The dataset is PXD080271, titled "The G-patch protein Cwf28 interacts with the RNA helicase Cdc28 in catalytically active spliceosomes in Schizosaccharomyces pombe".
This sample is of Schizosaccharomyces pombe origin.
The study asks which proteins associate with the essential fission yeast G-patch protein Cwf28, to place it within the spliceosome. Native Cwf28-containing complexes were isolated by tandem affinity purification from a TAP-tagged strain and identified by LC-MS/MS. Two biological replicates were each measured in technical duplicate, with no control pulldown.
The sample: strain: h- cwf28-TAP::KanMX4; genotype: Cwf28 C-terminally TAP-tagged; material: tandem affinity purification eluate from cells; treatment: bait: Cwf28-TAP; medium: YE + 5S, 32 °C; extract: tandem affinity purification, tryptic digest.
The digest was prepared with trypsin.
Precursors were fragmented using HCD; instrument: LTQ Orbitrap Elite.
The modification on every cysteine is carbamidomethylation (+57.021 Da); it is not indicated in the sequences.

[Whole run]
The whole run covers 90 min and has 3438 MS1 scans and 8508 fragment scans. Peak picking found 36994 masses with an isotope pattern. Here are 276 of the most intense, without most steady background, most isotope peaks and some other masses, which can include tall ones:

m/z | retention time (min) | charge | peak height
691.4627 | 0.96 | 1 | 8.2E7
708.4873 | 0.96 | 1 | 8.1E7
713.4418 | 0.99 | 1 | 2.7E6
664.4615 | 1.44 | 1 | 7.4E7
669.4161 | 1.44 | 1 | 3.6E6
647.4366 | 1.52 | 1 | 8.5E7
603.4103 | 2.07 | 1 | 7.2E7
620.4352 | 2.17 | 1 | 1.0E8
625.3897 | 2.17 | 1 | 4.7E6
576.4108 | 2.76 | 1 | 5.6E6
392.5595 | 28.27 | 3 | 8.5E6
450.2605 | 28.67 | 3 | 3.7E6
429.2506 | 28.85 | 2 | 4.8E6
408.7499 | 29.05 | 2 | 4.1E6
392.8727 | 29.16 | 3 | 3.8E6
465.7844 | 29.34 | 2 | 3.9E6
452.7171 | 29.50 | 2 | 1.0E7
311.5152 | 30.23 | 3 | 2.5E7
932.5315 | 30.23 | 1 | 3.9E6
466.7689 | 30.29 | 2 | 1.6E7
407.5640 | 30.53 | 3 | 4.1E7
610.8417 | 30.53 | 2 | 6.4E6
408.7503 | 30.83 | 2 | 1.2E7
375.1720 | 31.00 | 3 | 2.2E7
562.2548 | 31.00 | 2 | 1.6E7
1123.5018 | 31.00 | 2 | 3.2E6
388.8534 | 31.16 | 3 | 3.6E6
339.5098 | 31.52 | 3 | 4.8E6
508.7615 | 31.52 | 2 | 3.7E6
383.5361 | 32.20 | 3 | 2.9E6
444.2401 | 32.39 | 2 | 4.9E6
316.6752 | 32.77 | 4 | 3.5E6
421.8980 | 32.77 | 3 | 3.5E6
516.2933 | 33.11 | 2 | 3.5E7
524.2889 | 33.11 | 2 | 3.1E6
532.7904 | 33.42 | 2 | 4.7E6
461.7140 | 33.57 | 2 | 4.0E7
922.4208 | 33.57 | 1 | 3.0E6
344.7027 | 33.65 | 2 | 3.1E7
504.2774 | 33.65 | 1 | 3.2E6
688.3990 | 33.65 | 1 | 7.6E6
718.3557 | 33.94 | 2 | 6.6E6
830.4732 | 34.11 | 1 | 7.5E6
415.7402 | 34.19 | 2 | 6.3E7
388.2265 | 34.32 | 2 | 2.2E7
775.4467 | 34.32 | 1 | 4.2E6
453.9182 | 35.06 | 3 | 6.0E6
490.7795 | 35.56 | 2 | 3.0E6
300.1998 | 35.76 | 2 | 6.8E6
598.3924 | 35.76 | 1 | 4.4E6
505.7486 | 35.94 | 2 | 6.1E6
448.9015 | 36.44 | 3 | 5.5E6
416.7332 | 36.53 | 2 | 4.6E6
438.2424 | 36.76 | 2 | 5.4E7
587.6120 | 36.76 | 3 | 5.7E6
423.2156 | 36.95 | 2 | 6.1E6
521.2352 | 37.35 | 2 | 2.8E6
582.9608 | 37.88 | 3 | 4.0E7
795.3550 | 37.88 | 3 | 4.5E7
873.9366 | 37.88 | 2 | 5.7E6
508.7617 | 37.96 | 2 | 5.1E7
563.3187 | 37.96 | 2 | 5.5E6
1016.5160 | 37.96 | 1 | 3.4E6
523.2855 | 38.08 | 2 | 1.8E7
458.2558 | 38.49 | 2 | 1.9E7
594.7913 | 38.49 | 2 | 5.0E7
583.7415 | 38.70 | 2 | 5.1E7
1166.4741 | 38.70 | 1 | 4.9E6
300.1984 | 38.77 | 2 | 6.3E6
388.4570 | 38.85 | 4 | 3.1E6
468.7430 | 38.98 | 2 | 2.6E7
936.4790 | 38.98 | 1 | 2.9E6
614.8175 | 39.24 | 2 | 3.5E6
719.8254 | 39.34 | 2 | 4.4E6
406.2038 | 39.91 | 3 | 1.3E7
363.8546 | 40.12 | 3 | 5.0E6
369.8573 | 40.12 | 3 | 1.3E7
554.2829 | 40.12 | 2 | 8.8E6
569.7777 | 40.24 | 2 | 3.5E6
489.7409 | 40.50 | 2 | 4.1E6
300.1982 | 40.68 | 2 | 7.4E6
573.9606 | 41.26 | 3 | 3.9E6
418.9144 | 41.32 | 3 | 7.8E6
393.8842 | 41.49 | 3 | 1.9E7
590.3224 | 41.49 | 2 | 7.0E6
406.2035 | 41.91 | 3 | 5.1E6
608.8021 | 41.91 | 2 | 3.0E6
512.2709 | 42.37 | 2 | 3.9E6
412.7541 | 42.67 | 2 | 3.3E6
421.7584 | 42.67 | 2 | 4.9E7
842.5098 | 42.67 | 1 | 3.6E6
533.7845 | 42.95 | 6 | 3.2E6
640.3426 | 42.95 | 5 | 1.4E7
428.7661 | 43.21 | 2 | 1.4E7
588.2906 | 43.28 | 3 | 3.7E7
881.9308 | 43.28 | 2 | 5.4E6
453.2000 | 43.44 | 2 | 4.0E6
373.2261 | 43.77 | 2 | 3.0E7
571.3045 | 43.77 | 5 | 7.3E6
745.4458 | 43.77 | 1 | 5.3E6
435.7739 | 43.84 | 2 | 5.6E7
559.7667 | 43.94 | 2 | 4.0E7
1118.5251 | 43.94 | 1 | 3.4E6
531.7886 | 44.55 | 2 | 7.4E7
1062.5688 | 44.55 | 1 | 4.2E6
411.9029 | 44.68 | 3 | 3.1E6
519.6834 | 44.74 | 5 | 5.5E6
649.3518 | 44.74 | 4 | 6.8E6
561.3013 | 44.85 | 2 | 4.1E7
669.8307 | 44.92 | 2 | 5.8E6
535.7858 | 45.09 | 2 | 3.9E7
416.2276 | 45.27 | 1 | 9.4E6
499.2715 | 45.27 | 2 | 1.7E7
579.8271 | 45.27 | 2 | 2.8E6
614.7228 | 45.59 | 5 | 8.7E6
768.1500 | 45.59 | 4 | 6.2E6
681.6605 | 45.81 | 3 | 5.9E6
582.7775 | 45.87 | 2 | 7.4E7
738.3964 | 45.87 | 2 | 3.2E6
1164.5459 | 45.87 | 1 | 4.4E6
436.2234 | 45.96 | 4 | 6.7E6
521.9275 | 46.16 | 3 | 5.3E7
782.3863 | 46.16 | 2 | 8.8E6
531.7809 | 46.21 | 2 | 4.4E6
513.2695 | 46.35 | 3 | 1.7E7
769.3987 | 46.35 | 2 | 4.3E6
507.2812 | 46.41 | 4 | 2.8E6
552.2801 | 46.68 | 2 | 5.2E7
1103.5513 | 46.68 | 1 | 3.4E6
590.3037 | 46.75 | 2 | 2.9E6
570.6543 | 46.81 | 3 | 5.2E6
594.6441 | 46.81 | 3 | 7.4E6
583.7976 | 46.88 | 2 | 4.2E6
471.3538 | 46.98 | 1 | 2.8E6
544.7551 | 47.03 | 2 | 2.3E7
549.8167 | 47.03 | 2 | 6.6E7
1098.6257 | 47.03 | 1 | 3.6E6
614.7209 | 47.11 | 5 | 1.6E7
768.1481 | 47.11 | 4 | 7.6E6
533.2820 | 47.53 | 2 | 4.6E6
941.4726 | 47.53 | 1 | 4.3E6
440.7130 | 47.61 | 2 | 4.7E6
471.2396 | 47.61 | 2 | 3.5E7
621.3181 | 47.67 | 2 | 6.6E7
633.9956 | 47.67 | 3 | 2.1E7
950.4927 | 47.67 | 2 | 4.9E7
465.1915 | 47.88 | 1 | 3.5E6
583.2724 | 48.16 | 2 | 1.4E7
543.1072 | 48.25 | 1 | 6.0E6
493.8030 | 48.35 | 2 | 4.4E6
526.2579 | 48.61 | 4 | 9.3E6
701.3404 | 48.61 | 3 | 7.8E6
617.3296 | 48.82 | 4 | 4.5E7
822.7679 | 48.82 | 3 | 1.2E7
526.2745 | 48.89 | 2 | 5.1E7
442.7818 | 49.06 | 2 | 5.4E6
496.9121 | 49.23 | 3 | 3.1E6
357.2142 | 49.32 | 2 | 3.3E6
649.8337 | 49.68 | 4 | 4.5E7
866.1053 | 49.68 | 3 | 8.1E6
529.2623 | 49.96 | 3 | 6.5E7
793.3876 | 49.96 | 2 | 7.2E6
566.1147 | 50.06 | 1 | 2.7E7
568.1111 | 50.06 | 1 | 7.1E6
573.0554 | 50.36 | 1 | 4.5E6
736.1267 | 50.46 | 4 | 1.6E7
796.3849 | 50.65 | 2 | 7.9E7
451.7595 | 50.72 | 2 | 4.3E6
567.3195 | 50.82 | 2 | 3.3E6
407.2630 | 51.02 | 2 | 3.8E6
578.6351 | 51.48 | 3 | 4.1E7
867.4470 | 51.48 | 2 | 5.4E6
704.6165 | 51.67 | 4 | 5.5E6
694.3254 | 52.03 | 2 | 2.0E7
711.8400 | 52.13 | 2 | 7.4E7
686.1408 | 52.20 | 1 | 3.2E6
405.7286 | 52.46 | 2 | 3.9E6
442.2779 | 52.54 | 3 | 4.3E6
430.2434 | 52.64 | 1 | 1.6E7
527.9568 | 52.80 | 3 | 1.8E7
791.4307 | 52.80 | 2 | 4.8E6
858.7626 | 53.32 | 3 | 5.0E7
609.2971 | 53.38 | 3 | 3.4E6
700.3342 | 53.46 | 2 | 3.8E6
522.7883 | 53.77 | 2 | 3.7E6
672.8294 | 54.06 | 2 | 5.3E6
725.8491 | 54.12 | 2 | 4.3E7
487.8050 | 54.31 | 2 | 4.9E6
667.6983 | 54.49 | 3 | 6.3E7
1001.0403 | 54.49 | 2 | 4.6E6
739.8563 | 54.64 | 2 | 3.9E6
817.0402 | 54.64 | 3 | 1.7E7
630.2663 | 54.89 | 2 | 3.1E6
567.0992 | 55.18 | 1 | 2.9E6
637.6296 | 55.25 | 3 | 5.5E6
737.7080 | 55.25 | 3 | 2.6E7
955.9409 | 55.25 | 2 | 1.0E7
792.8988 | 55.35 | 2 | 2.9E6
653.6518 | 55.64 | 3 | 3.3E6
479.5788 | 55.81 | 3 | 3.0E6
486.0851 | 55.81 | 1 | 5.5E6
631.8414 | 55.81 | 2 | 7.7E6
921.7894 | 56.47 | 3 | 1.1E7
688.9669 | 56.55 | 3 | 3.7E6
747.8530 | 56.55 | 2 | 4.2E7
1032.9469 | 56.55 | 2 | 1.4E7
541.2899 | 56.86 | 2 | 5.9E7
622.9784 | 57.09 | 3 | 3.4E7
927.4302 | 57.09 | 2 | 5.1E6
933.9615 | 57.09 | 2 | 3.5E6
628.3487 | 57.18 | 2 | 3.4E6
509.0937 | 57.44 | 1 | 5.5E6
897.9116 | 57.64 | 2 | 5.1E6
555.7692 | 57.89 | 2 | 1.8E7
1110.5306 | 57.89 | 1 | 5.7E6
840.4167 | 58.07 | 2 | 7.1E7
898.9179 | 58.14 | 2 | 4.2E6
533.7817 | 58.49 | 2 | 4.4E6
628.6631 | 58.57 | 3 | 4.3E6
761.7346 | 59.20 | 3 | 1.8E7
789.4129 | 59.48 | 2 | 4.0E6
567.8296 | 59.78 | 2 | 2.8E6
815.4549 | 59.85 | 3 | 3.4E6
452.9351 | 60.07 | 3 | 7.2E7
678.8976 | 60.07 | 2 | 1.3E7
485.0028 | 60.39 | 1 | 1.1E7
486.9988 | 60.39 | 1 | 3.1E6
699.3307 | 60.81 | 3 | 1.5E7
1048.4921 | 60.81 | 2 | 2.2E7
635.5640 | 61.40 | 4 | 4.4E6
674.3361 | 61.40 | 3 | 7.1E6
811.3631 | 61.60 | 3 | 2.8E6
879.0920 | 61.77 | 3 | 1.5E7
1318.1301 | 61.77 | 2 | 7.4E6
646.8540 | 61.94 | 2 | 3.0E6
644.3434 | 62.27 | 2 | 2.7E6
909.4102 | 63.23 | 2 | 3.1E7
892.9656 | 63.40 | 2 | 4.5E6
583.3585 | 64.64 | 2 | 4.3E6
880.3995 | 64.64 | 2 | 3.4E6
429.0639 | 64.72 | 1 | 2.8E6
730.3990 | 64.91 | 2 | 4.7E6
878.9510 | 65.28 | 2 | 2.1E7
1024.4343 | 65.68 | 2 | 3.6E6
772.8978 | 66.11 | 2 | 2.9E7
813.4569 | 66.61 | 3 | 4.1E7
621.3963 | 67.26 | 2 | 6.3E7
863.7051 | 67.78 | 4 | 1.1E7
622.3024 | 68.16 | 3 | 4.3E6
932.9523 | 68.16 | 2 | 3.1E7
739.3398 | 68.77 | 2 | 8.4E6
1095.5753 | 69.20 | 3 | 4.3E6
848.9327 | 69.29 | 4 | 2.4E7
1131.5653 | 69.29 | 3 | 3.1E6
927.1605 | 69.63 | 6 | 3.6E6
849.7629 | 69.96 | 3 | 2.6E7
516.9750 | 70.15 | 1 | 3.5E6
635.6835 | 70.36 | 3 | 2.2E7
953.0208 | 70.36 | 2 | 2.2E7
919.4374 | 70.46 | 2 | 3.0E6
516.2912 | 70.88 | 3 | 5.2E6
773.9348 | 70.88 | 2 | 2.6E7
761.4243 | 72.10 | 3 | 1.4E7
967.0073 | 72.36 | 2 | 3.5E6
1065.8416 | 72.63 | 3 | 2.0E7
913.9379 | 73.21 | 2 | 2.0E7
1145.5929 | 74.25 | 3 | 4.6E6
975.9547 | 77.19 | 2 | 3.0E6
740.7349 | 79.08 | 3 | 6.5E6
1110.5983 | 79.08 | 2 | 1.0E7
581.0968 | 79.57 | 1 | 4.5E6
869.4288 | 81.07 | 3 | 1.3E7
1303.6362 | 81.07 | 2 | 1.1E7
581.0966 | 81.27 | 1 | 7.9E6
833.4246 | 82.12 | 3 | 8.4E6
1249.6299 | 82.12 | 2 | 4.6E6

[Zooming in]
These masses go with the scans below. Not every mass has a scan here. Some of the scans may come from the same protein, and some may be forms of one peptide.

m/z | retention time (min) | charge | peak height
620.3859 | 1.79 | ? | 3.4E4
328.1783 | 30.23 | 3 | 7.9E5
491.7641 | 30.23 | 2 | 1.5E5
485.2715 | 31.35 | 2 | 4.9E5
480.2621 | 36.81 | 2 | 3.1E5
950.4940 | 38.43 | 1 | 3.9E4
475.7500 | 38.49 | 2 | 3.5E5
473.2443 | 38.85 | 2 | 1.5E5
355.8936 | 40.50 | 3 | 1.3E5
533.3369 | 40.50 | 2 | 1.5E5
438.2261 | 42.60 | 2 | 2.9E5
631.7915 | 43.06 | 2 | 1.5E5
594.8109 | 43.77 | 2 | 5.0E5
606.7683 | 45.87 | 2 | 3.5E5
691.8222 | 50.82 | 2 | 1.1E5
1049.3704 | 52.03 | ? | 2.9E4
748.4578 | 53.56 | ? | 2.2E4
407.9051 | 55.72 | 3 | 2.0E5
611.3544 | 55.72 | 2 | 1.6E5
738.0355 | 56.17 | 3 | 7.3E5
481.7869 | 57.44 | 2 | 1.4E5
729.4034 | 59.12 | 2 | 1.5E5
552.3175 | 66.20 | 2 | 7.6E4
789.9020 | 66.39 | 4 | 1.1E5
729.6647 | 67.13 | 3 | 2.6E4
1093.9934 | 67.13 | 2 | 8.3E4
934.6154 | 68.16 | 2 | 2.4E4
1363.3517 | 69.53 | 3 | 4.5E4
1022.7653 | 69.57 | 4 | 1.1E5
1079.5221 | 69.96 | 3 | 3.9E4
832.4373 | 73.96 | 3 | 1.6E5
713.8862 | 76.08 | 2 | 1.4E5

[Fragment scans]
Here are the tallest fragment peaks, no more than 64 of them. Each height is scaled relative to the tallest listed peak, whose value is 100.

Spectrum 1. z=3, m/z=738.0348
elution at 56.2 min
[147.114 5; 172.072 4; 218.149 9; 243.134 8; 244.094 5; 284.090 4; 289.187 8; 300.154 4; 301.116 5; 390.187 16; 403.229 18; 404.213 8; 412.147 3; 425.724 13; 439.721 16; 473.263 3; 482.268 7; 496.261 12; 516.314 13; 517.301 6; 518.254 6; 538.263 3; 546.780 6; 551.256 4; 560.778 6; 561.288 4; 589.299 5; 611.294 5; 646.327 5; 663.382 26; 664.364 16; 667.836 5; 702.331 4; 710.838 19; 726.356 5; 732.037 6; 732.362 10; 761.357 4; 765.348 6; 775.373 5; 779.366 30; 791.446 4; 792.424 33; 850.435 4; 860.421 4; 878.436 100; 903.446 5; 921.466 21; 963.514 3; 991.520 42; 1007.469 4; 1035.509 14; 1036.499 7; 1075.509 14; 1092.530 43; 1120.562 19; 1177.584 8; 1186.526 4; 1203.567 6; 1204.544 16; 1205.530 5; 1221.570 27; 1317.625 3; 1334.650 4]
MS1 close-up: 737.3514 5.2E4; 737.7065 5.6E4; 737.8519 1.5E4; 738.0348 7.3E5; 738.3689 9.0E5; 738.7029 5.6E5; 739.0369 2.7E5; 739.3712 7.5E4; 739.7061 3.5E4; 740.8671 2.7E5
Leading candidate: LGEHNIDVLEGNEQFINAAK at M+1 90%
Annotated peaks: b8 878.44, b9 991.52, b7 779.37, y6 663.38, b13++ 710.84, b10 1120.56, y4 403.23, b8++ 439.72, b7++ 390.19, y5 516.31, b9++ 496.26, y2 218.15, b11 1177.58, int. LE 243.13, y3 289.19, precursor-NH3+++ 732.04, y11-NH3 1203.57, int. EGN 301.12, y1 147.11, b11++ 589.30, int. NE 244.09, b8-H2O 860.42, y7 791.45, b3 300.15, int. GN 172.07, b7-H2O 761.36, b13-NH3++ 702.33, b5 551.26, a8 850.44

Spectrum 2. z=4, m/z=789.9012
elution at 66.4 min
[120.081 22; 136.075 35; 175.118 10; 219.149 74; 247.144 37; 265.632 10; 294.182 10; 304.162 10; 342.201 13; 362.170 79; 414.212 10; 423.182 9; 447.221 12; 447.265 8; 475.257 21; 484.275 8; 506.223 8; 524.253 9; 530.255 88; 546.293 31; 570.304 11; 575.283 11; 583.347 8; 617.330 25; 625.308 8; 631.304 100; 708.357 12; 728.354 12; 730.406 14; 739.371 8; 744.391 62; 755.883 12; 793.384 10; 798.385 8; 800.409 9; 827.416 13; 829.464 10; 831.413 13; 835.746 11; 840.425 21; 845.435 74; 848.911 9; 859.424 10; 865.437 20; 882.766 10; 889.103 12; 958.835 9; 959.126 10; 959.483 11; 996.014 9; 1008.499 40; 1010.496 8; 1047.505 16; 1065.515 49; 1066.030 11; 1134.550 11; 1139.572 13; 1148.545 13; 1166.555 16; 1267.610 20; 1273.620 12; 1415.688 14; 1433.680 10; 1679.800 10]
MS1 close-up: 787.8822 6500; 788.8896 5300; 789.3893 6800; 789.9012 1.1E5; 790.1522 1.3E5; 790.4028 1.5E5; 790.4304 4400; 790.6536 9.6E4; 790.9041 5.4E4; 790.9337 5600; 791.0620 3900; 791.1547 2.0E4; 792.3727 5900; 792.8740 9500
Leading candidate: VFDLAALVQSHPEANSPITTGYTLTPEER 99%
Annotated peaks: y5 631.30, y4 530.26, b3 362.17, y7 845.44, a2 219.15, y6 744.39, y9 1065.52, y8 1008.50, b2 247.14, imm(Y) 136.08, b5 546.29, b6 617.33, imm(F) 120.08, b16++ 840.43, b4 475.26, y11 1267.61, y10 1166.56, y9-H2O 1047.51, b7 730.41, y7-H2O 827.42, b16-H2O++ 831.41, y10-H2O 1148.55, int. FDLA 447.22, y10-NH3++ 575.28, b21-H2O++ 1066.03, y2 304.16, y7-H2O++ 414.21, y1 175.12, y4++ 265.63, y9-H2O++ 524.25, b19++ 996.01, y13++ 739.37, y11-H2O++ 625.31

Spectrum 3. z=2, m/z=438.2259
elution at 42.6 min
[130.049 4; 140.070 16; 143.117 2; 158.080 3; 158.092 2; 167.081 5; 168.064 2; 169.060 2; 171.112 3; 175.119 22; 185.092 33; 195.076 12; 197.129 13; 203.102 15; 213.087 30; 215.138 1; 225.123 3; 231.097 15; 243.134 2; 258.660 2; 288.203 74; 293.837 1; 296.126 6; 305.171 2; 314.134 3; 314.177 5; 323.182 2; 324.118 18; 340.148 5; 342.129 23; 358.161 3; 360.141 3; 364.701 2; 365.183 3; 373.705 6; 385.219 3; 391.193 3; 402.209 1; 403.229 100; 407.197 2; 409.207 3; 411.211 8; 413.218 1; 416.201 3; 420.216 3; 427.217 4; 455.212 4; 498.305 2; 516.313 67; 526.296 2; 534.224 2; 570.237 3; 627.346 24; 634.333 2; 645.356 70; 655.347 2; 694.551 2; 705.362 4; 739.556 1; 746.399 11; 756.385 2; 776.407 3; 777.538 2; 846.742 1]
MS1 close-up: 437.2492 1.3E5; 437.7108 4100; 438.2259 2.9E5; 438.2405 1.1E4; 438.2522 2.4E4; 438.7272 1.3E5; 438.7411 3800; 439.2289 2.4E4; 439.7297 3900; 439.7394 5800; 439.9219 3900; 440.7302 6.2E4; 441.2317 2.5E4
Leading candidate: ETELDLR 99%
Annotated peaks: y3 403.23, y2 288.20, y5 645.36, y4 516.31, b2-H2O 213.09, y5-H2O 627.35, b3-H2O 342.13, y1 175.12, a2 203.10, b2 231.10, y6 746.40, y6++ 373.71, int. ELD-H2O 340.15, y5-H2O++ 314.18, b4-H2O 455.21, int. EL-H2O 225.12, b5-H2O 570.24, b3 360.14, y3-H2O 385.22, int. ELD 358.16, y5++ 323.18, y4-H2O 498.31, int. EL 243.13, y4++ 258.66, y6-H2O++ 364.70, y1-NH3 158.09, int. EL-CO 215.14

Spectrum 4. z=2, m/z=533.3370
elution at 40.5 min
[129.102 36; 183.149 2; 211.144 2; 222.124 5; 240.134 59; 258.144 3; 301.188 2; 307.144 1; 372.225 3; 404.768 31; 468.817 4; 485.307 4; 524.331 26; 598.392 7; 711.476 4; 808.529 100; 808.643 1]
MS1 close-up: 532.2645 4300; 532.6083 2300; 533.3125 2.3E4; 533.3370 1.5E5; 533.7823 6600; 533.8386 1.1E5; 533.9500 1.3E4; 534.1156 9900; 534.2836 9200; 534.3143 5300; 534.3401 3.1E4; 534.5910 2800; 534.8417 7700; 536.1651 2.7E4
Leading candidate: EKPILLAGPK 99%
Annotated peaks: y8 808.53, b2-H2O 240.13, y1-H2O 129.10, y8++ 404.77, precursor-H2O++ 524.33, y6 598.39, y9++ 468.82, y5 485.31, y7 711.48, b2 258.14, y4 372.23, y3 301.19, int. PI-CO 183.15, int. PI 211.14

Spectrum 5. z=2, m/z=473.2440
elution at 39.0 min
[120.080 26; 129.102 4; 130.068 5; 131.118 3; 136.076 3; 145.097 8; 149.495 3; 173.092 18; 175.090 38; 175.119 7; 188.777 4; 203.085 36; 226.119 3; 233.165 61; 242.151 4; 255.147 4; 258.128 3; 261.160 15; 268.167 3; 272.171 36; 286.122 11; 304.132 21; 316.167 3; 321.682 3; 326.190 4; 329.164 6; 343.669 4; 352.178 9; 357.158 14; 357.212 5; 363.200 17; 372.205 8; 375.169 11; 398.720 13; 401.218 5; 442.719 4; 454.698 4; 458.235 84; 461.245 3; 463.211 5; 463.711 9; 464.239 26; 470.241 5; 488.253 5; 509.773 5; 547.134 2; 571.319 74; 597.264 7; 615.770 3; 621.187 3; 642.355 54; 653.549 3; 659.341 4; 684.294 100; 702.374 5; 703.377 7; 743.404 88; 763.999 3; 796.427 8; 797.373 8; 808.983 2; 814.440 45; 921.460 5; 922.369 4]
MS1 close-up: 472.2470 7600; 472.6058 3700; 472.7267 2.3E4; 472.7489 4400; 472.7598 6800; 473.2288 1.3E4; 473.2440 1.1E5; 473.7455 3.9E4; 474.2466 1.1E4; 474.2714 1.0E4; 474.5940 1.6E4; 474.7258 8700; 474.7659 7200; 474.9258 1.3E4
Leading candidate: MATALGEPR 99%
Annotated peaks: y7 743.40, y4 458.24, y5 571.32, y6 642.36, y8 814.44, a2 175.09, y2 272.17, b2 203.09, precursor-H2O++ 464.24, b3 304.13, int. AT 173.09, y7-H2O++ 363.20, b4-H2O 357.16, y8-H2O++ 398.72, b4 375.17, b3-H2O 286.12, y8-H2O 796.43, y7++ 372.21, int. AT-CO 145.10, y1 175.12, b5 488.25, int. ATAL 357.21, b5-H2O 470.24, y3 401.22, int. ALG 242.15, y2-NH3 255.15, y6++ 321.68

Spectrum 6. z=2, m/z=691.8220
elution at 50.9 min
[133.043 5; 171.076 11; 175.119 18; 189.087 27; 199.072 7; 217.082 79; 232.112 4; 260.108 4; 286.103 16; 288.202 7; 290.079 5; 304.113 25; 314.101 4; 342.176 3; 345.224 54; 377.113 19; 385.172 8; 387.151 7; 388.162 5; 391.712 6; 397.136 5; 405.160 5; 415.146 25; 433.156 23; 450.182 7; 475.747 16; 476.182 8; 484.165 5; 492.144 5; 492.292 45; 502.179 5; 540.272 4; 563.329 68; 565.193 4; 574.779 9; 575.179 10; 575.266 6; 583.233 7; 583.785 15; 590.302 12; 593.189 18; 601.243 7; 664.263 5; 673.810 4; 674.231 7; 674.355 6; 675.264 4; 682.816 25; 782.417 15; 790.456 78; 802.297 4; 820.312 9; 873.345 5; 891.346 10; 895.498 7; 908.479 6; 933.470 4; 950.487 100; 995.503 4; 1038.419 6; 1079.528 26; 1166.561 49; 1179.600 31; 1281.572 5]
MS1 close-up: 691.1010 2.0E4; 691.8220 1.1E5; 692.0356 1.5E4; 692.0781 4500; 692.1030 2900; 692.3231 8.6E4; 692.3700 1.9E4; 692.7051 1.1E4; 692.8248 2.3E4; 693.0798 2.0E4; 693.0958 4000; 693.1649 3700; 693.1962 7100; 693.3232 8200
Leading candidate: TDSECVQAFGLR 99%
Annotated peaks: y8 950.49, b2 217.08, y7 790.46, y5 563.33, y3 345.22, y10 1166.56, y4 492.29, a2 189.09, y9 1079.53, precursor-H2O++ 682.82, b3 304.11, b4-H2O 415.15, b4 433.16, int. SEC 377.11, b5 593.19, y1 175.12, y8++ 475.75, b3-H2O 286.10, y10++ 583.79, b5-H2O 575.18, b8 891.35, y10-H2O++ 574.78, b7 820.31, int. SECV 476.18, b2-H2O 199.07, y2 288.20, y6-NH3 674.36, b9 1038.42, y10-NH3++ 575.27, a4 405.16, int. CVQ 388.16, imm(C(cam)) 133.04, b8-H2O 873.35, int. EC 290.08, y9++ 540.27, int. CV 260.11, b7-H2O 802.30, int. CV-CO 232.11, a5 565.19

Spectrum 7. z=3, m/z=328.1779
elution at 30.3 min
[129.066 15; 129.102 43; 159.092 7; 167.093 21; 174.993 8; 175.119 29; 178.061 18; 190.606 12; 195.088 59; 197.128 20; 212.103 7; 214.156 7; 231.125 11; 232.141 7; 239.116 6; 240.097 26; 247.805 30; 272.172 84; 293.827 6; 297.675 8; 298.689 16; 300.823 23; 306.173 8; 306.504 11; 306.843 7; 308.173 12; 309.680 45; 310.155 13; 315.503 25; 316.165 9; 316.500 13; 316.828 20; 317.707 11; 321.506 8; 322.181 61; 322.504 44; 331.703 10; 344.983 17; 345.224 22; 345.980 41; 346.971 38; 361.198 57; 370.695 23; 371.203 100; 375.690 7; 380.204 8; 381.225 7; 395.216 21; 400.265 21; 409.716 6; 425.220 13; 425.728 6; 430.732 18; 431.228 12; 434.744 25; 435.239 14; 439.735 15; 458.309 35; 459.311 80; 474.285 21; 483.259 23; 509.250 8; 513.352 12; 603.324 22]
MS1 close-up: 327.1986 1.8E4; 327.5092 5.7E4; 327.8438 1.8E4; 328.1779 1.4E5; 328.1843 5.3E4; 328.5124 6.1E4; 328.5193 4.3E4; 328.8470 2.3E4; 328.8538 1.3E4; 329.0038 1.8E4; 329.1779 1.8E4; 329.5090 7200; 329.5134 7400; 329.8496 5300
Leading candidate: NKHEIWR 99%
Annotated peaks: y2 361.20, precursor-NH3+++ 322.50, y1 175.12, y6++ 434.74, y5++ 370.70, y4 603.32, y3 474.29, b3++ 190.61, b3 380.20, b4 509.25, imm(W) 159.09

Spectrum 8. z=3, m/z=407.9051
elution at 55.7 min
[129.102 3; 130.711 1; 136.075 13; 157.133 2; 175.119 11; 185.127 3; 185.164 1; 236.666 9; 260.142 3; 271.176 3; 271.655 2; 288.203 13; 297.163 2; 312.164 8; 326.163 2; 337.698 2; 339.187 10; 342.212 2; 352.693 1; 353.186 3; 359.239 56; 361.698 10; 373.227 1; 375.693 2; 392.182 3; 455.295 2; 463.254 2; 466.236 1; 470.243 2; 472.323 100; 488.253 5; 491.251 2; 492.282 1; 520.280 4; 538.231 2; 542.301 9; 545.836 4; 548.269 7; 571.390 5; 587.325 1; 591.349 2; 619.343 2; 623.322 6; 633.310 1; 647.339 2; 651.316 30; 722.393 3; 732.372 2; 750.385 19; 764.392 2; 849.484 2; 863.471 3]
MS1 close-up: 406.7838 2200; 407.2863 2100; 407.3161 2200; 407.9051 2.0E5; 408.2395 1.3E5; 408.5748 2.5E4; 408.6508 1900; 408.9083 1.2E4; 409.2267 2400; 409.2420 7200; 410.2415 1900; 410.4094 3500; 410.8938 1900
Leading candidate: MKLDYVLALR 99%
Annotated peaks: y4 472.32, y3 359.24, b5 651.32, b6 750.39, y2 288.20, imm(Y) 136.08, y1 175.12, y4++ 236.67, a5 623.32, y5 571.39, b4 488.25, int. KLDY 520.28, y9++ 545.84, b2 260.14, int. LDY 392.18, int. LA 185.13, y2-NH3 271.18, b7 863.47, a6 722.39, int. LA-CO 157.13, y4-NH3 455.30, b6++ 375.69, int. LDYV 491.25, b6-H2O 732.37, y7 849.48, y3-NH3 342.21, b4-H2O 470.24, b5++ 326.16, b3 373.23, b5-H2O 633.31

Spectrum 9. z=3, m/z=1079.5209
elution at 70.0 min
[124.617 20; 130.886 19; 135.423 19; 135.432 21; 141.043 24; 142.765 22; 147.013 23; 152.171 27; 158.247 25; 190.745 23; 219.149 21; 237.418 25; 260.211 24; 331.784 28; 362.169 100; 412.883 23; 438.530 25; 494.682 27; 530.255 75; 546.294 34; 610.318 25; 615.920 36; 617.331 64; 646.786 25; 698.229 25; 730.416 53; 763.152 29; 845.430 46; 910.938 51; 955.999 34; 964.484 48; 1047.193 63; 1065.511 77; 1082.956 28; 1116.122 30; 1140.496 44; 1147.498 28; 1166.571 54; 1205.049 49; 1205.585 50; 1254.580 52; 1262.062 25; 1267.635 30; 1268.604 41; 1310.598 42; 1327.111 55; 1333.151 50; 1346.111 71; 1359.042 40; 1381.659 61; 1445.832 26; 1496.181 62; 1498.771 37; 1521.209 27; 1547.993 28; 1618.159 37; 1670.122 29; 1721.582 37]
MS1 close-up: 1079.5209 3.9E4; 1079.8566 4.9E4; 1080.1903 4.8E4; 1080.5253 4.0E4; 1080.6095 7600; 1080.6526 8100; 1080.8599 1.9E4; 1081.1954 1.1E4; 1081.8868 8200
Relative to scan 2, this peptide measures about 79.97 Da heavier. Recurring here: scan 2's b5, b6, b7, y4, y7, y9, y10 and y11.
Leading candidate: VFDLAALVQSHPEANS[Phospho]PITTGYTLTPEER 65%; else VFDLAALVQS[Phospho]HPEANSPITTGYTLTPEER 20%
The peaks do not settle the modification site.
Annotated peaks, taking the likeliest candidate: b3 362.17, y9 1065.51, y4 530.26, y24++ 1346.11, b6 617.33, y25++ 1381.66, y10 1166.57, b7 730.42, y7 845.43, y20++ 1140.50, y23++ 1310.60, b5 546.29, y11 1267.64, a2 219.15

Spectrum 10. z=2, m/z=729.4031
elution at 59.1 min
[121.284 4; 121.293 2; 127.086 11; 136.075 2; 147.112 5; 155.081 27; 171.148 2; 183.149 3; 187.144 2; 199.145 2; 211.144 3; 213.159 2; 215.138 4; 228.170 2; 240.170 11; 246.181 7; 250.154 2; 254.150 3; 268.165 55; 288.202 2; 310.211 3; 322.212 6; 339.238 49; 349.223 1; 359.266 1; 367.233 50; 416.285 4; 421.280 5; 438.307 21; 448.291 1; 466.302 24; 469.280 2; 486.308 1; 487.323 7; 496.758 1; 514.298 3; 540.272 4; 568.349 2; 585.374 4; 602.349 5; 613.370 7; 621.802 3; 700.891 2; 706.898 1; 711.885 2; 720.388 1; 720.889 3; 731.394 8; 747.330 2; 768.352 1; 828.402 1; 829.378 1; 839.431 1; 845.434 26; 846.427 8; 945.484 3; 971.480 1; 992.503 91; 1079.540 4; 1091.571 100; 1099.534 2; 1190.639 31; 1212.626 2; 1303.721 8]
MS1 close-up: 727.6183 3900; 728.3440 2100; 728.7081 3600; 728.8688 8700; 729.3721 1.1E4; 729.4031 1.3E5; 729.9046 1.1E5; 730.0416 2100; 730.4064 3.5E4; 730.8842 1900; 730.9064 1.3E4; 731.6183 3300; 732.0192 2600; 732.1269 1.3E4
Leading candidate: GPLVVFNEDAGIVK 99%
Annotated peaks: y10 1091.57, y9 992.50, b3 268.17, b4 367.23, a4 339.24, y11 1190.64, b2 155.08, y8 845.43, b5 466.30, a5 438.31, a3 240.17, a2 127.09, y7 731.39, y12 1303.72, y5 487.32, y2 246.18, b6 613.37, y6 602.35, y1 147.11, y4 416.29, a6 585.37, int. PL 211.14, precursor-NH3++ 720.89, int. PLV 310.21, int. PL-CO 183.15, y13++ 700.89, int. VV 199.15, b11 1099.53, int. VV-CO 171.15, int. LV 213.16, y2-H2O 228.17, b3-H2O 250.15, b12 1212.63, b5-H2O 448.29, y3 359.27, b4-H2O 349.22, b8-NH3 839.43, b9 971.48, y8-NH3 828.40, y9++ 496.76

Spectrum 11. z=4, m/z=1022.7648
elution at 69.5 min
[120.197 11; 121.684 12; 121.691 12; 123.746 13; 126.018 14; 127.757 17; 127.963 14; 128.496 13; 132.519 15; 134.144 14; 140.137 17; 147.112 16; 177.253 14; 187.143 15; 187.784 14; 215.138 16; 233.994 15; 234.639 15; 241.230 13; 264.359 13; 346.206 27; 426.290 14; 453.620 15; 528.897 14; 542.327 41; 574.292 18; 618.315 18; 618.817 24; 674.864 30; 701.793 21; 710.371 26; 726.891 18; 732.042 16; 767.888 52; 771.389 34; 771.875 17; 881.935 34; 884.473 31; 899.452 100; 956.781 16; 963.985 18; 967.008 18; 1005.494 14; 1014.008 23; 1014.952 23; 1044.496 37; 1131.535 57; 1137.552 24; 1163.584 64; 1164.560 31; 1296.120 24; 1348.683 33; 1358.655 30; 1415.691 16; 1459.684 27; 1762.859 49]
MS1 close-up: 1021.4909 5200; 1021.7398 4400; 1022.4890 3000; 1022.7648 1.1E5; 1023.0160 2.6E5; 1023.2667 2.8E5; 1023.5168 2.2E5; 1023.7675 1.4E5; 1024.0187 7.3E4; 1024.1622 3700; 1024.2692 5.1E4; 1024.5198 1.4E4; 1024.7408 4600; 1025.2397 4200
Leading candidate: TLSLAQNHLQEIADLDPLASCPQLTNLSCIDNPVAQK 90%
Annotated peaks: y16++ 899.45, y21++ 1163.58, y10 1131.54, b14++ 767.89, b16 1762.86, y5 542.33, y9 1044.50, b16++ 881.94, y7 771.39, b12 1348.68, y8 884.47, y12 1358.66, b12++ 674.86, y13 1459.68, y3 346.21, b13++ 710.37, b11++ M+1 618.82, b21-NH3++ 1137.55, b19-NH3++ 1014.01, b11++ 618.32, y1 147.11, b2 215.14, a2 187.14

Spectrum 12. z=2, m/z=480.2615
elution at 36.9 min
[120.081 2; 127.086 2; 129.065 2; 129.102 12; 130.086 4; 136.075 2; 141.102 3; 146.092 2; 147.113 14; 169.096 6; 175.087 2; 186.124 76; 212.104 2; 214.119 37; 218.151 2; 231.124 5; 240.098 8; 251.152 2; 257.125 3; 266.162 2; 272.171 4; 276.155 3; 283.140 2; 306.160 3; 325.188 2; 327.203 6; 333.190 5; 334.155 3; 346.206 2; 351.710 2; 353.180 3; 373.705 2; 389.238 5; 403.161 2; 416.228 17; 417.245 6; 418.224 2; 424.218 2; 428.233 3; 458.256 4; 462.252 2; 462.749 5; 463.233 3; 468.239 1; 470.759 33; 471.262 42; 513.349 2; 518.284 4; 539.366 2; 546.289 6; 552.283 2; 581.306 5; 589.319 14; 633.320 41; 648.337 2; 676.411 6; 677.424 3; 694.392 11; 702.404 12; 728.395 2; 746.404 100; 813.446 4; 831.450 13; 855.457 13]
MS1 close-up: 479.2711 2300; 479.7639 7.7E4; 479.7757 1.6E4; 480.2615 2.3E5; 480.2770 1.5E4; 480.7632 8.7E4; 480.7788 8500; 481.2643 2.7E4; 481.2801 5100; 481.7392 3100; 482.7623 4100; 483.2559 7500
Leading candidate: NVLSEAQAK 99%
Annotated peaks: y7 746.40, a2 186.12, y6 633.32, b2 214.12, y1 147.11, y1-H2O 129.10, b3 327.20, y4 417.25, y5 546.29, y1-NH3 130.09, y3 346.21, y2 218.15, y7-H2O 728.40, y7++ 373.71

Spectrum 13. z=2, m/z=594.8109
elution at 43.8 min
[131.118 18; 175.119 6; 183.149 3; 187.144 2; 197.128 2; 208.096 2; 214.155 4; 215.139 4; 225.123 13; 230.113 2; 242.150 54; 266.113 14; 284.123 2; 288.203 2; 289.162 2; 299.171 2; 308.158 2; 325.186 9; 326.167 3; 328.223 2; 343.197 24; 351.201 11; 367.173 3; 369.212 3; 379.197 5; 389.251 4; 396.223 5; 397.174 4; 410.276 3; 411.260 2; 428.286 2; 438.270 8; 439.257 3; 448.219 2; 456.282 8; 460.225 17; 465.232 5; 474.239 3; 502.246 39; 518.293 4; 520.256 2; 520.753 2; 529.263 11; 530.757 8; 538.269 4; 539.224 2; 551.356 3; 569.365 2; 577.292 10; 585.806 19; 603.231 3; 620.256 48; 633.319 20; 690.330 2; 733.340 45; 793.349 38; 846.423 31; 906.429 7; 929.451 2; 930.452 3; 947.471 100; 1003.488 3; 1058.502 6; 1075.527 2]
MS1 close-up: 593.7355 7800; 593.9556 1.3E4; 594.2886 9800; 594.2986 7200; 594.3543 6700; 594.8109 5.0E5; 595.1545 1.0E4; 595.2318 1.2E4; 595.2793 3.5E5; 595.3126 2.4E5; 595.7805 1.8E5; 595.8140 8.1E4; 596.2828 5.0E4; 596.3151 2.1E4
Leading candidate: LQTLLCGNNR 99%
Annotated peaks: y8 947.47, b2 242.15, y5 620.26, y6 733.34, y7 846.42, b3 343.20, precursor-H2O++ 585.81, y4 460.23, b2-NH3 225.12, y9-H2O++ 529.26, b3-H2O 325.19, b4-H2O 438.27, b4 456.28, y1 175.12, y9-NH3 1058.50, y8-H2O++ 465.23, a2 214.16, y9++ 538.27, int. TL 215.14, y8++ 474.24, y8-NH3 930.45, b3-NH3 326.17, y6++ 367.17, b5-H2O 551.36, b4-NH3 439.26, y5-NH3 603.23, int. TLL 328.22, y9 1075.53, int. TL-CO 187.14, b5 569.37, a4 428.29, int. TL-H2O 197.13, int. QT 230.11, y2 289.16
Likely interfering peptide: EGPLCDETIR (2+), giving b3 284.12, y2 288.20, y3 389.25, y4 518.29, y5 633.32, y6 793.35, y7 906.43, y8 1003.49

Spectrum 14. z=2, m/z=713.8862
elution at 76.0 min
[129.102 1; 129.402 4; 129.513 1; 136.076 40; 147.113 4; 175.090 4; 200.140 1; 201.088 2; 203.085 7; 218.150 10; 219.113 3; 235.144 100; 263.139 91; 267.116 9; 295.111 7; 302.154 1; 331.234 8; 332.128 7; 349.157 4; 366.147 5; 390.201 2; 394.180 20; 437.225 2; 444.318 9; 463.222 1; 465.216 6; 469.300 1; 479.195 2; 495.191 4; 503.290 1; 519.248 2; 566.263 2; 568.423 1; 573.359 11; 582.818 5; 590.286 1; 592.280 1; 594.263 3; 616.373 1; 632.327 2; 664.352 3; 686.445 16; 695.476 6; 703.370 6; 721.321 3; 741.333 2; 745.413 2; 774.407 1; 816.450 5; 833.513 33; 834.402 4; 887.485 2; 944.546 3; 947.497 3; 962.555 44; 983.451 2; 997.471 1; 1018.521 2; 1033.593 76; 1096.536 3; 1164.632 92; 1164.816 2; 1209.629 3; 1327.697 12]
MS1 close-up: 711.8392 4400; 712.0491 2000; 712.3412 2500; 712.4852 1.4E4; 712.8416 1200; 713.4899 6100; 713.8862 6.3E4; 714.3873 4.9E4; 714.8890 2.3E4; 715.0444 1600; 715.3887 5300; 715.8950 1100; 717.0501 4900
Leading candidate: VYMAEFLELLAK 99%
Annotated peaks: a2 235.14, y10 1164.63, b2 263.14, y9 1033.59, y8 962.56, imm(Y) 136.08, y7 833.51, b3 394.18, y6 686.45, y11 1327.70, y5 573.36, y2 218.15, y4 444.32, int. YM-CO 267.12, y3 331.23, int. MA 203.09, int. YM 295.11, int. MAE 332.13, b4 465.22, y10++ 582.82, int. YMA 366.15, int. MA-CO 175.09, y1 147.11, int. YMAE 495.19, b5 594.26, y11++ 664.35, b9 1096.54, y8-H2O 944.55, b10 1209.63, int. MAEF 479.20, a5 566.26, int. EFL 390.20, b8 983.45, a4 437.23, int. AE 201.09, b6 741.33, int. EFLE 519.25, int. LELL 469.30, y1-H2O 129.10, int. FLEL 503.29, y2-H2O 200.14

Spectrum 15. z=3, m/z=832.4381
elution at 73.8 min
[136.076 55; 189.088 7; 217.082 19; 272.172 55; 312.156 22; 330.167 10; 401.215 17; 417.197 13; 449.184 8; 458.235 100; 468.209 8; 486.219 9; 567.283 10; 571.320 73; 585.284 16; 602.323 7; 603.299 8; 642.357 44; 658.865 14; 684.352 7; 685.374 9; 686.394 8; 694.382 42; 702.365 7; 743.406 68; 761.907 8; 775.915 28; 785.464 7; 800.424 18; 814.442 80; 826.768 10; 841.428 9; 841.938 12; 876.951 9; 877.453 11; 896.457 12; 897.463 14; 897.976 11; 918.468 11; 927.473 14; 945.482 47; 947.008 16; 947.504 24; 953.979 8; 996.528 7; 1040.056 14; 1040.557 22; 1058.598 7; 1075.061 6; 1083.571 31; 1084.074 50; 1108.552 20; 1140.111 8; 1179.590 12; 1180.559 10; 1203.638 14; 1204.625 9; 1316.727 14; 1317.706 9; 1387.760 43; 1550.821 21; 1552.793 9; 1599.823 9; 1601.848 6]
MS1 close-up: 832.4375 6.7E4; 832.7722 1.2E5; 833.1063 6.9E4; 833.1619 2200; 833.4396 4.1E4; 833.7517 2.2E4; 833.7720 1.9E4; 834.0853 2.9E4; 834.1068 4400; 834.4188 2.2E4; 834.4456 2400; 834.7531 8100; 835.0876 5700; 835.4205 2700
Against scan 5, the neutral mass is about 1549.82 Da heavier. Shared peaks include scan 5's y2, y3, y4, y5, y6, y7 and y8.
Leading candidate: DTLSSVVGHPPLLAYMATALGEPR 99%
Annotated peaks: y4 458.24, y8 814.44, y5 571.32, y7 743.41, y2 272.17, imm(Y) 136.08, y21++ M+1 1084.07, y9 945.48, y6 642.36, b14 1387.76, b14++ 694.38, y21++ 1083.57, b15++ 775.92, y18++ M+1 947.50, y20++ M+1 1040.56, b3-H2O 312.16, b15 1550.82, y10 1108.55, b2 217.08, y15++ 800.42, y3 401.22, y18++ 947.01, b6-H2O 585.28, b13++ 658.87, y17++ 897.46, b12 1203.64, b18++ 927.47, b13 1316.73, y20++ 1040.06, b4 417.20, b9 896.46, y11 1179.59, b17++ M+1 877.45, b18-H2O++ 918.47, precursor-NH3+++ 826.77, b3 330.17, b17++ 876.95, b16++ 841.43, b5-H2O 486.22, b14-H2O++ 685.37, b19-H2O++ 953.98, b6 603.30, y22++ 1140.11, b12++ 602.32, b7 702.37, a2 189.09, b7-H2O 684.35, y21-NH3++ 1075.06

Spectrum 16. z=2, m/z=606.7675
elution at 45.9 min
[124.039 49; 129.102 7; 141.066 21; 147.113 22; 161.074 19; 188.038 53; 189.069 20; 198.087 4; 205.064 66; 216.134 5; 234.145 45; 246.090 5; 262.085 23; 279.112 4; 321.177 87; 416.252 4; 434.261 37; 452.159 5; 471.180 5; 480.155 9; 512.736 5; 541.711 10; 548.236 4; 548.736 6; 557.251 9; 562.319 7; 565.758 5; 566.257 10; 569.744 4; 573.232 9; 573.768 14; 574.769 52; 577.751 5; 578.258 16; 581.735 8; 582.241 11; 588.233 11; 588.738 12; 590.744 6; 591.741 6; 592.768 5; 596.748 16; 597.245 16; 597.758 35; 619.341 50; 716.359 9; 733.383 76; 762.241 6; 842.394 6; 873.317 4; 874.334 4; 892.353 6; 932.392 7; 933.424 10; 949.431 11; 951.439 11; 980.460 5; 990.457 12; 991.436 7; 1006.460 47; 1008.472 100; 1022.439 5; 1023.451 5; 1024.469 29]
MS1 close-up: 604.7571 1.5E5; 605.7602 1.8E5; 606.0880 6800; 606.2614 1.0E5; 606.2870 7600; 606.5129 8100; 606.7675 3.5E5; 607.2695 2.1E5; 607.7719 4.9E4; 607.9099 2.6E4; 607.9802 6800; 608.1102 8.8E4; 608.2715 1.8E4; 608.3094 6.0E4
Leading candidate: unassigned

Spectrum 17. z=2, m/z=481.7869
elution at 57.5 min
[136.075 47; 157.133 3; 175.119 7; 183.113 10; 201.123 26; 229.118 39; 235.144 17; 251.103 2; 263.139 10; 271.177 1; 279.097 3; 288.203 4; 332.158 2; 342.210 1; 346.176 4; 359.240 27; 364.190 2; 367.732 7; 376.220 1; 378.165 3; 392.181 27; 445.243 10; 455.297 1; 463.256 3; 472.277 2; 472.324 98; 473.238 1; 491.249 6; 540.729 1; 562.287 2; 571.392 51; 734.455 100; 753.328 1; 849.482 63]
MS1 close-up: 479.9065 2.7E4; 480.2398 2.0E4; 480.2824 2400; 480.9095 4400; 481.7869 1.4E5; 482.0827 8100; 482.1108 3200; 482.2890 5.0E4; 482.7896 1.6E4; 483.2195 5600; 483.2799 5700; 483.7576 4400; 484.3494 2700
Compared with scan 8, the neutral mass is about 259.13 Da lighter. Recurring here: scan 8's y1, y2, y3, y4, y5 and y7. Shifted by that mass: that scan's b4 to 229.12 (b2 here), b5 to 392.18 (b3 here), b6 to 491.25 (b4 here).
Leading candidate: LDYVLALR 99%
Annotated peaks: y6 734.46, y4 472.32, y7 849.48, y5 571.39, imm(Y) 136.08, b2 229.12, y3 359.24, b3 392.18, a2 201.12, int. YV-CO 235.14, int. YV 263.14, y1 175.12, y6++ 367.73, b4 491.25, y2 288.20, a4 463.26, int. DY 279.10, int. DYV 378.17, int. DY-CO 251.10, a3 364.19, int. YVL 376.22, b4-H2O 473.24, y2-NH3 271.18, y3-NH3 342.21, y4-NH3 455.30

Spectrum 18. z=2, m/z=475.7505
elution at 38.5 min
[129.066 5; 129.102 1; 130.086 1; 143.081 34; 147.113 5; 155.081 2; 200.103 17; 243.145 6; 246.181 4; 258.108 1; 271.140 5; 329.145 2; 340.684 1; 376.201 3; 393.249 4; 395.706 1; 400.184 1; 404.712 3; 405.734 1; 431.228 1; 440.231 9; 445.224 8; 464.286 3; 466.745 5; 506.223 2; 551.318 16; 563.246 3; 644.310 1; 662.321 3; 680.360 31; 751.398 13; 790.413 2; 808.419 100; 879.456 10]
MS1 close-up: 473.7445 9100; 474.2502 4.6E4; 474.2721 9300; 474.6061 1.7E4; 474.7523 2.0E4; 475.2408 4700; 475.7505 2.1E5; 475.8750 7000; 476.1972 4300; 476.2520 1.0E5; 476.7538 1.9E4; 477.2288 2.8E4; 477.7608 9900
Leading candidate: AAGAESAFVK 99%
Annotated peaks: y8 808.42, b2 143.08, y6 680.36, b3 200.10, y5 551.32, y7 751.40, y9 879.46, y9++ 440.23, a4 243.15, int. AG 129.07, y1 147.11, b4 271.14, precursor-H2O++ 466.75, y2 246.18, y3 393.25, y7++ 376.20, y4 464.29, y8++ 404.71, y8-H2O 790.41, int. AGAE 329.15, y8-H2O++ 395.71, y1-NH3 130.09, b5 400.18, int. GAE 258.11, y6++ 340.68, y9-H2O++ 431.23, y1-H2O 129.10

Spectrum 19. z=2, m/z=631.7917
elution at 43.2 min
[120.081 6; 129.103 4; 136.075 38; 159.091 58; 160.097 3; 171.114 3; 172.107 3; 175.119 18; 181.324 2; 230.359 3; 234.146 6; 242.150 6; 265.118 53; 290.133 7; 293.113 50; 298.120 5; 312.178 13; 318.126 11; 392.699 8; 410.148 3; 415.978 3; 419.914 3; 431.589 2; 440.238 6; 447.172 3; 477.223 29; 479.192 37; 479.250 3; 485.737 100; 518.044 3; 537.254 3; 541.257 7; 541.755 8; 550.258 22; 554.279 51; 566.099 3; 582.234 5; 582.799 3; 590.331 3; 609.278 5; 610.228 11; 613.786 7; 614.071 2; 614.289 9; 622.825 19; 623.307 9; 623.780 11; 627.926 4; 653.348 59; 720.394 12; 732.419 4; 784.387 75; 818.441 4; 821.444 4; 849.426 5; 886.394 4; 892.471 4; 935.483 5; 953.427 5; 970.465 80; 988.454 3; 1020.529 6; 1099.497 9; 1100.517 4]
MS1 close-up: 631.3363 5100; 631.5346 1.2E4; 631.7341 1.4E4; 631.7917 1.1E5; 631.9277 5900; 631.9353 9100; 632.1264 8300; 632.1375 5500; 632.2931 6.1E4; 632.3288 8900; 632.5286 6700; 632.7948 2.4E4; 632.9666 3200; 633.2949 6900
Leading candidate: YEWMVNQHR 99%
Annotated peaks: y7++ 485.74, y7 970.47, y6 784.39, y5 653.35, imm(W) 159.09, a2 265.12, y4 554.28, b2 293.11, imm(Y) 136.08, b3 479.19, y7-NH3++ 477.22, y8++ 550.26, y1 175.12, y2 312.18, b4 610.23, int. WM 318.13, y8-H2O++ M+1 541.76, y6++ 392.70, int. WM-CO 290.13, y8-H2O++ 541.26, y3 440.24, a4 582.23, imm(W) M+1 160.10, y4-NH3 537.25, int. EWM 447.17

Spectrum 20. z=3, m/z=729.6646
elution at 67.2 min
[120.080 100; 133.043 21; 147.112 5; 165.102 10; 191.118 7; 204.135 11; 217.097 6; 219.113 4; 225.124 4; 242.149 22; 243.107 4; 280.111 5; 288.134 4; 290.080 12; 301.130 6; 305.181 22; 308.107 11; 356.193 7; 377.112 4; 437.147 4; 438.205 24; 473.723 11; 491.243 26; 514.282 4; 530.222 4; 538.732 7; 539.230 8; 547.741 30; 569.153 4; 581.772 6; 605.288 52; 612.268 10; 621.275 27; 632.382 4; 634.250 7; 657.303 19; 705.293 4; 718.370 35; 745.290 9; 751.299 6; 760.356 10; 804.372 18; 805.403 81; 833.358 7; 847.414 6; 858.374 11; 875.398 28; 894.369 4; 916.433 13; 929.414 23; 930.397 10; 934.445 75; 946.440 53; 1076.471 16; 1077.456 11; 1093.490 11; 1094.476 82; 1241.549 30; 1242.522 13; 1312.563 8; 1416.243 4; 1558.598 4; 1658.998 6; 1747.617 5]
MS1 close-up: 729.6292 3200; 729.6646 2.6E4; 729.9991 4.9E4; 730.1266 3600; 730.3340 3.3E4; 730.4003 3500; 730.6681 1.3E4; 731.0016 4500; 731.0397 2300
Leading candidate: IQNWDFAAFCESLNGETGK 99%
Annotated peaks: imm(F) 120.08, y10 1094.48, y8 805.40, y9 934.45, b8 946.44, y6 605.29, y7 718.37, y10++ 547.74, y11 1241.55, b7 875.40, y11++ 621.28, y5 491.24, b8-NH3 929.41, y3 305.18, b2 242.15, imm(C(cam)) 133.04, b5 657.30, b6 804.37, b9-NH3 1076.47, y9-H2O 916.43, int. CE 290.08, y10-NH3 1077.46, int. FC 308.11, y2 204.14, b7-NH3 858.37, y11-H2O++ 612.27, y10-NH3++ 539.23, b3 356.19, y10-H2O++ 538.73, int. FA-CO 191.12, int. NW 301.13, y1 147.11, int. FC-CO 280.11, int. FCE 437.15, int. FA 219.11, int. QN 243.11, b2-NH3 225.12, int. CES 377.11

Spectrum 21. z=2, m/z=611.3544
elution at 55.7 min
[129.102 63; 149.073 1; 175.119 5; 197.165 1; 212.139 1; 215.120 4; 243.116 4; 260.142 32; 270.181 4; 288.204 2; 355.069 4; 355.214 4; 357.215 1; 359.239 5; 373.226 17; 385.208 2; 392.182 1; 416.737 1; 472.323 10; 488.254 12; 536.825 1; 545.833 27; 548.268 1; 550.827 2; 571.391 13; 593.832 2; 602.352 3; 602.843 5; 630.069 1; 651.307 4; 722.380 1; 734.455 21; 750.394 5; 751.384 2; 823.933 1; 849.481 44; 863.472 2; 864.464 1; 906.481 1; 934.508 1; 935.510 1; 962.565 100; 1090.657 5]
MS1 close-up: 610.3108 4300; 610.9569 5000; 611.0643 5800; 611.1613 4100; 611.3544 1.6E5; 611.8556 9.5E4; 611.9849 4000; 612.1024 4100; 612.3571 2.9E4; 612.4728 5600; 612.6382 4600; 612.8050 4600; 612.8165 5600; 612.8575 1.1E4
The same neutral mass as scan 8, in a different charge state and at about the same time. The peaks in common include that scan's b7, y1, y2, y3, y4, y5, y7 and y9++.
Leading candidate: MKLDYVLALR 99%
Annotated peaks: y8 962.57, y7 849.48, b2 260.14, y9++ 545.83, y6 734.46, b3 373.23, y5 571.39, b4 488.25, y4 472.32, y3 359.24, y1 175.12, precursor-NH3++ 602.84, y9 1090.66, b2-NH3 243.12, b3-H2O 355.21, precursor-H2O++ 602.35, y2 288.20, b7 863.47, b8 M+1 935.51, int. KLD 357.22, b8 934.51, y9-H2O++ 536.83, int. LDY 392.18

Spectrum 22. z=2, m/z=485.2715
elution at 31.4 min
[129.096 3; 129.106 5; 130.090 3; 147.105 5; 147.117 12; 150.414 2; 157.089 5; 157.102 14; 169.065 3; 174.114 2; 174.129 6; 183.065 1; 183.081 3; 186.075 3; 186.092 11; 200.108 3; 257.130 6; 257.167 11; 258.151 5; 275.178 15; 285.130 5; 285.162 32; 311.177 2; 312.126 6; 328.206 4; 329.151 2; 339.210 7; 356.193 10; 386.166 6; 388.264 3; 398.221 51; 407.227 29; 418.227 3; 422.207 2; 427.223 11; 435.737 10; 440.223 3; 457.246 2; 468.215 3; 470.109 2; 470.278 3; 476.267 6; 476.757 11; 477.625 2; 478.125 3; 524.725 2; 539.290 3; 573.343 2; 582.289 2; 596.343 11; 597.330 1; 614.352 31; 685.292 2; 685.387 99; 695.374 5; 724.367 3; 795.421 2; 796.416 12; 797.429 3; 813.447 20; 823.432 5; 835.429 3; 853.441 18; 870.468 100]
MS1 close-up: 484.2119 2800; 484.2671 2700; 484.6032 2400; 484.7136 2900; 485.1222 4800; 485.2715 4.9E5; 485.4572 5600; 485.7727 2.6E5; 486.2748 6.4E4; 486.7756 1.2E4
Leading candidate: VGQAEPIQK 99%
Annotated peaks: y8 870.47, y6 685.39, y7-H2O++ 398.22, y5 614.35, y7++ 407.23, y7 813.45, y8-NH3 853.44, y7-NH3 796.42, y5-H2O 596.34, y8-NH3++ 427.22, precursor-NH3++ 476.76, b4 356.19, y8++ 435.74, int. GQAE 386.17, precursor-H2O++ 476.27, b8 823.43, b7 695.37, b6 582.29, y5-NH3 597.33

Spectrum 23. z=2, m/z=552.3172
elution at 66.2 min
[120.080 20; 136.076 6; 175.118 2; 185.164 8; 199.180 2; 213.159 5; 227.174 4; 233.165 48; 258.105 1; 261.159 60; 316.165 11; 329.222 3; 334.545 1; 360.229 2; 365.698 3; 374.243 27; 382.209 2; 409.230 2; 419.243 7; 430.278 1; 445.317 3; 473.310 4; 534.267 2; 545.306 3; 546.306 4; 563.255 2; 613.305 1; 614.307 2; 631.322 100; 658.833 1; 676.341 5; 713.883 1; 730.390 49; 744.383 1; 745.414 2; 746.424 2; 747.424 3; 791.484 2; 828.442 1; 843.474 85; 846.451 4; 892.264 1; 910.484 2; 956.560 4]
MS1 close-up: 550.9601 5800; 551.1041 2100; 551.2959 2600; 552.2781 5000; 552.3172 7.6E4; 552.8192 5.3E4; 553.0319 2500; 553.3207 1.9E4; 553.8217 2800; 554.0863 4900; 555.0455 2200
Leading candidate: FLIVPDMLR 99%
Annotated peaks: y5 631.32, y7 843.47, b2 261.16, y6 730.39, a2 233.17, b3 374.24, imm(F) 120.08, y5++ 316.17, int. IV-CO 185.16, y3 419.24, int. IV 213.16, b4 473.31, y8 956.56, int. LI 227.17, a4 445.32, y6++ 365.70, y1 175.12, int. LI-CO 199.18, y4 534.27, y5-H2O 613.31

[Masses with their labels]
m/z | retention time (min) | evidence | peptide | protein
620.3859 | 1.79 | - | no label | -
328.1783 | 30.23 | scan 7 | NKHEIWR | rps901 (or a close relative)
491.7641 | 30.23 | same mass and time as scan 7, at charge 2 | NKHEIWR | rps901 (or a close relative)
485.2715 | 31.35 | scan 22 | VGQAEPIQK | rps2402
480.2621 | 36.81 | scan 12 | NVLSEAQAK | SPCC1393.12
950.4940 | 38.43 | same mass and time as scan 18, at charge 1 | AAGAESAFVK | pdc101
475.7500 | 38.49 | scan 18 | AAGAESAFVK | pdc101
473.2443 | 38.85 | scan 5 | MATALGEPR | SPBC211.05
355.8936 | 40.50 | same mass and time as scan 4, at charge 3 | EKPILLAGPK | pdc101
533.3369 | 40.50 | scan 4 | EKPILLAGPK | pdc101
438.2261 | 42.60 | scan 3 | ETELDLR | lea1
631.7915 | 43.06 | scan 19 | YEWMVNQHR | SPBC211.05
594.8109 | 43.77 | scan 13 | LQTLLCGNNR | lea1
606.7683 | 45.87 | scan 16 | no label | -
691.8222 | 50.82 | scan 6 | TDSECVQAFGLR | rps2402
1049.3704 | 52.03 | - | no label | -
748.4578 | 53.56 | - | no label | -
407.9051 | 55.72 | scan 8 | MKLDYVLALR | rps901 (or a close relative)
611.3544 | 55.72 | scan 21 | MKLDYVLALR | rps901 (or a close relative)
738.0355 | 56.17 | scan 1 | LGEHNIDVLEGNEQFINAAK at M+1 | Trypsin (P00761) of Sus scrofa, a contaminant
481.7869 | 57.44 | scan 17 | LDYVLALR | rps901 (or a close relative)
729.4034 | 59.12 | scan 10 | GPLVVFNEDAGIVK | rpl402
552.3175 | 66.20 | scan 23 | FLIVPDMLR | smd3
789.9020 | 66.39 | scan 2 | VFDLAALVQSHPEANSPITTGYTLTPEER | lea1
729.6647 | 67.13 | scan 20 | IQNWDFAAFCESLNGETGK | pdc101
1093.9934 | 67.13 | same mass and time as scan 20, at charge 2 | IQNWDFAAFCESLNGETGK | pdc101
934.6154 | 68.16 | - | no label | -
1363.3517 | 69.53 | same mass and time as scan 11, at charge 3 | TLSLAQNHLQEIADLDPLASCPQLTNLSCIDNPVAQK | lea1
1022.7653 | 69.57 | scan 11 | TLSLAQNHLQEIADLDPLASCPQLTNLSCIDNPVAQK | lea1
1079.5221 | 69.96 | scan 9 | VFDLAALVQSHPEANS[Phospho]PITTGYTLTPEER (site uncertain) | lea1
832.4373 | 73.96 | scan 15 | DTLSSVVGHPPLLAYMATALGEPR | SPBC211.05
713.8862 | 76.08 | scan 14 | VYMAEFLELLAK | pdc101

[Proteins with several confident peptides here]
- Scans 2, 3, 9, 11 and 13: 4 peptides of U2 small nuclear ribonucleoprotein A' (lea1, Q9USX8). These scans cover residues 20-26, 65-74, 91-127 and 181-209 of its 239 residues.
- Scans 4, 14, 18 and 20: 4 peptides of Probable pyruvate decarboxylase Pdc101 (pdc101, Q92345). These scans cover residues 216-225, 228-237, 329-340 and 490-508 of its 569 residues.
- Scans 5, 15 and 19: 3 peptides of Uncharacterized protein C211.05 (SPBC211.05, Q9P7R6). These scans cover residues 29-61 of its 85 residues.
- Scans 6 and 22: 2 peptides of Small ribosomal subunit protein eS24B (rps2402, O59865). These scans cover residues 50-61 and 94-102 of its 134 residues.
- Scans 7, 8, 17 and 21: 3 peptides of Small ribosomal subunit protein uS4A (rps901, Q09757). These scans cover residues 38-44 and 91-100 of its 191 residues. Each could also come from a close relative.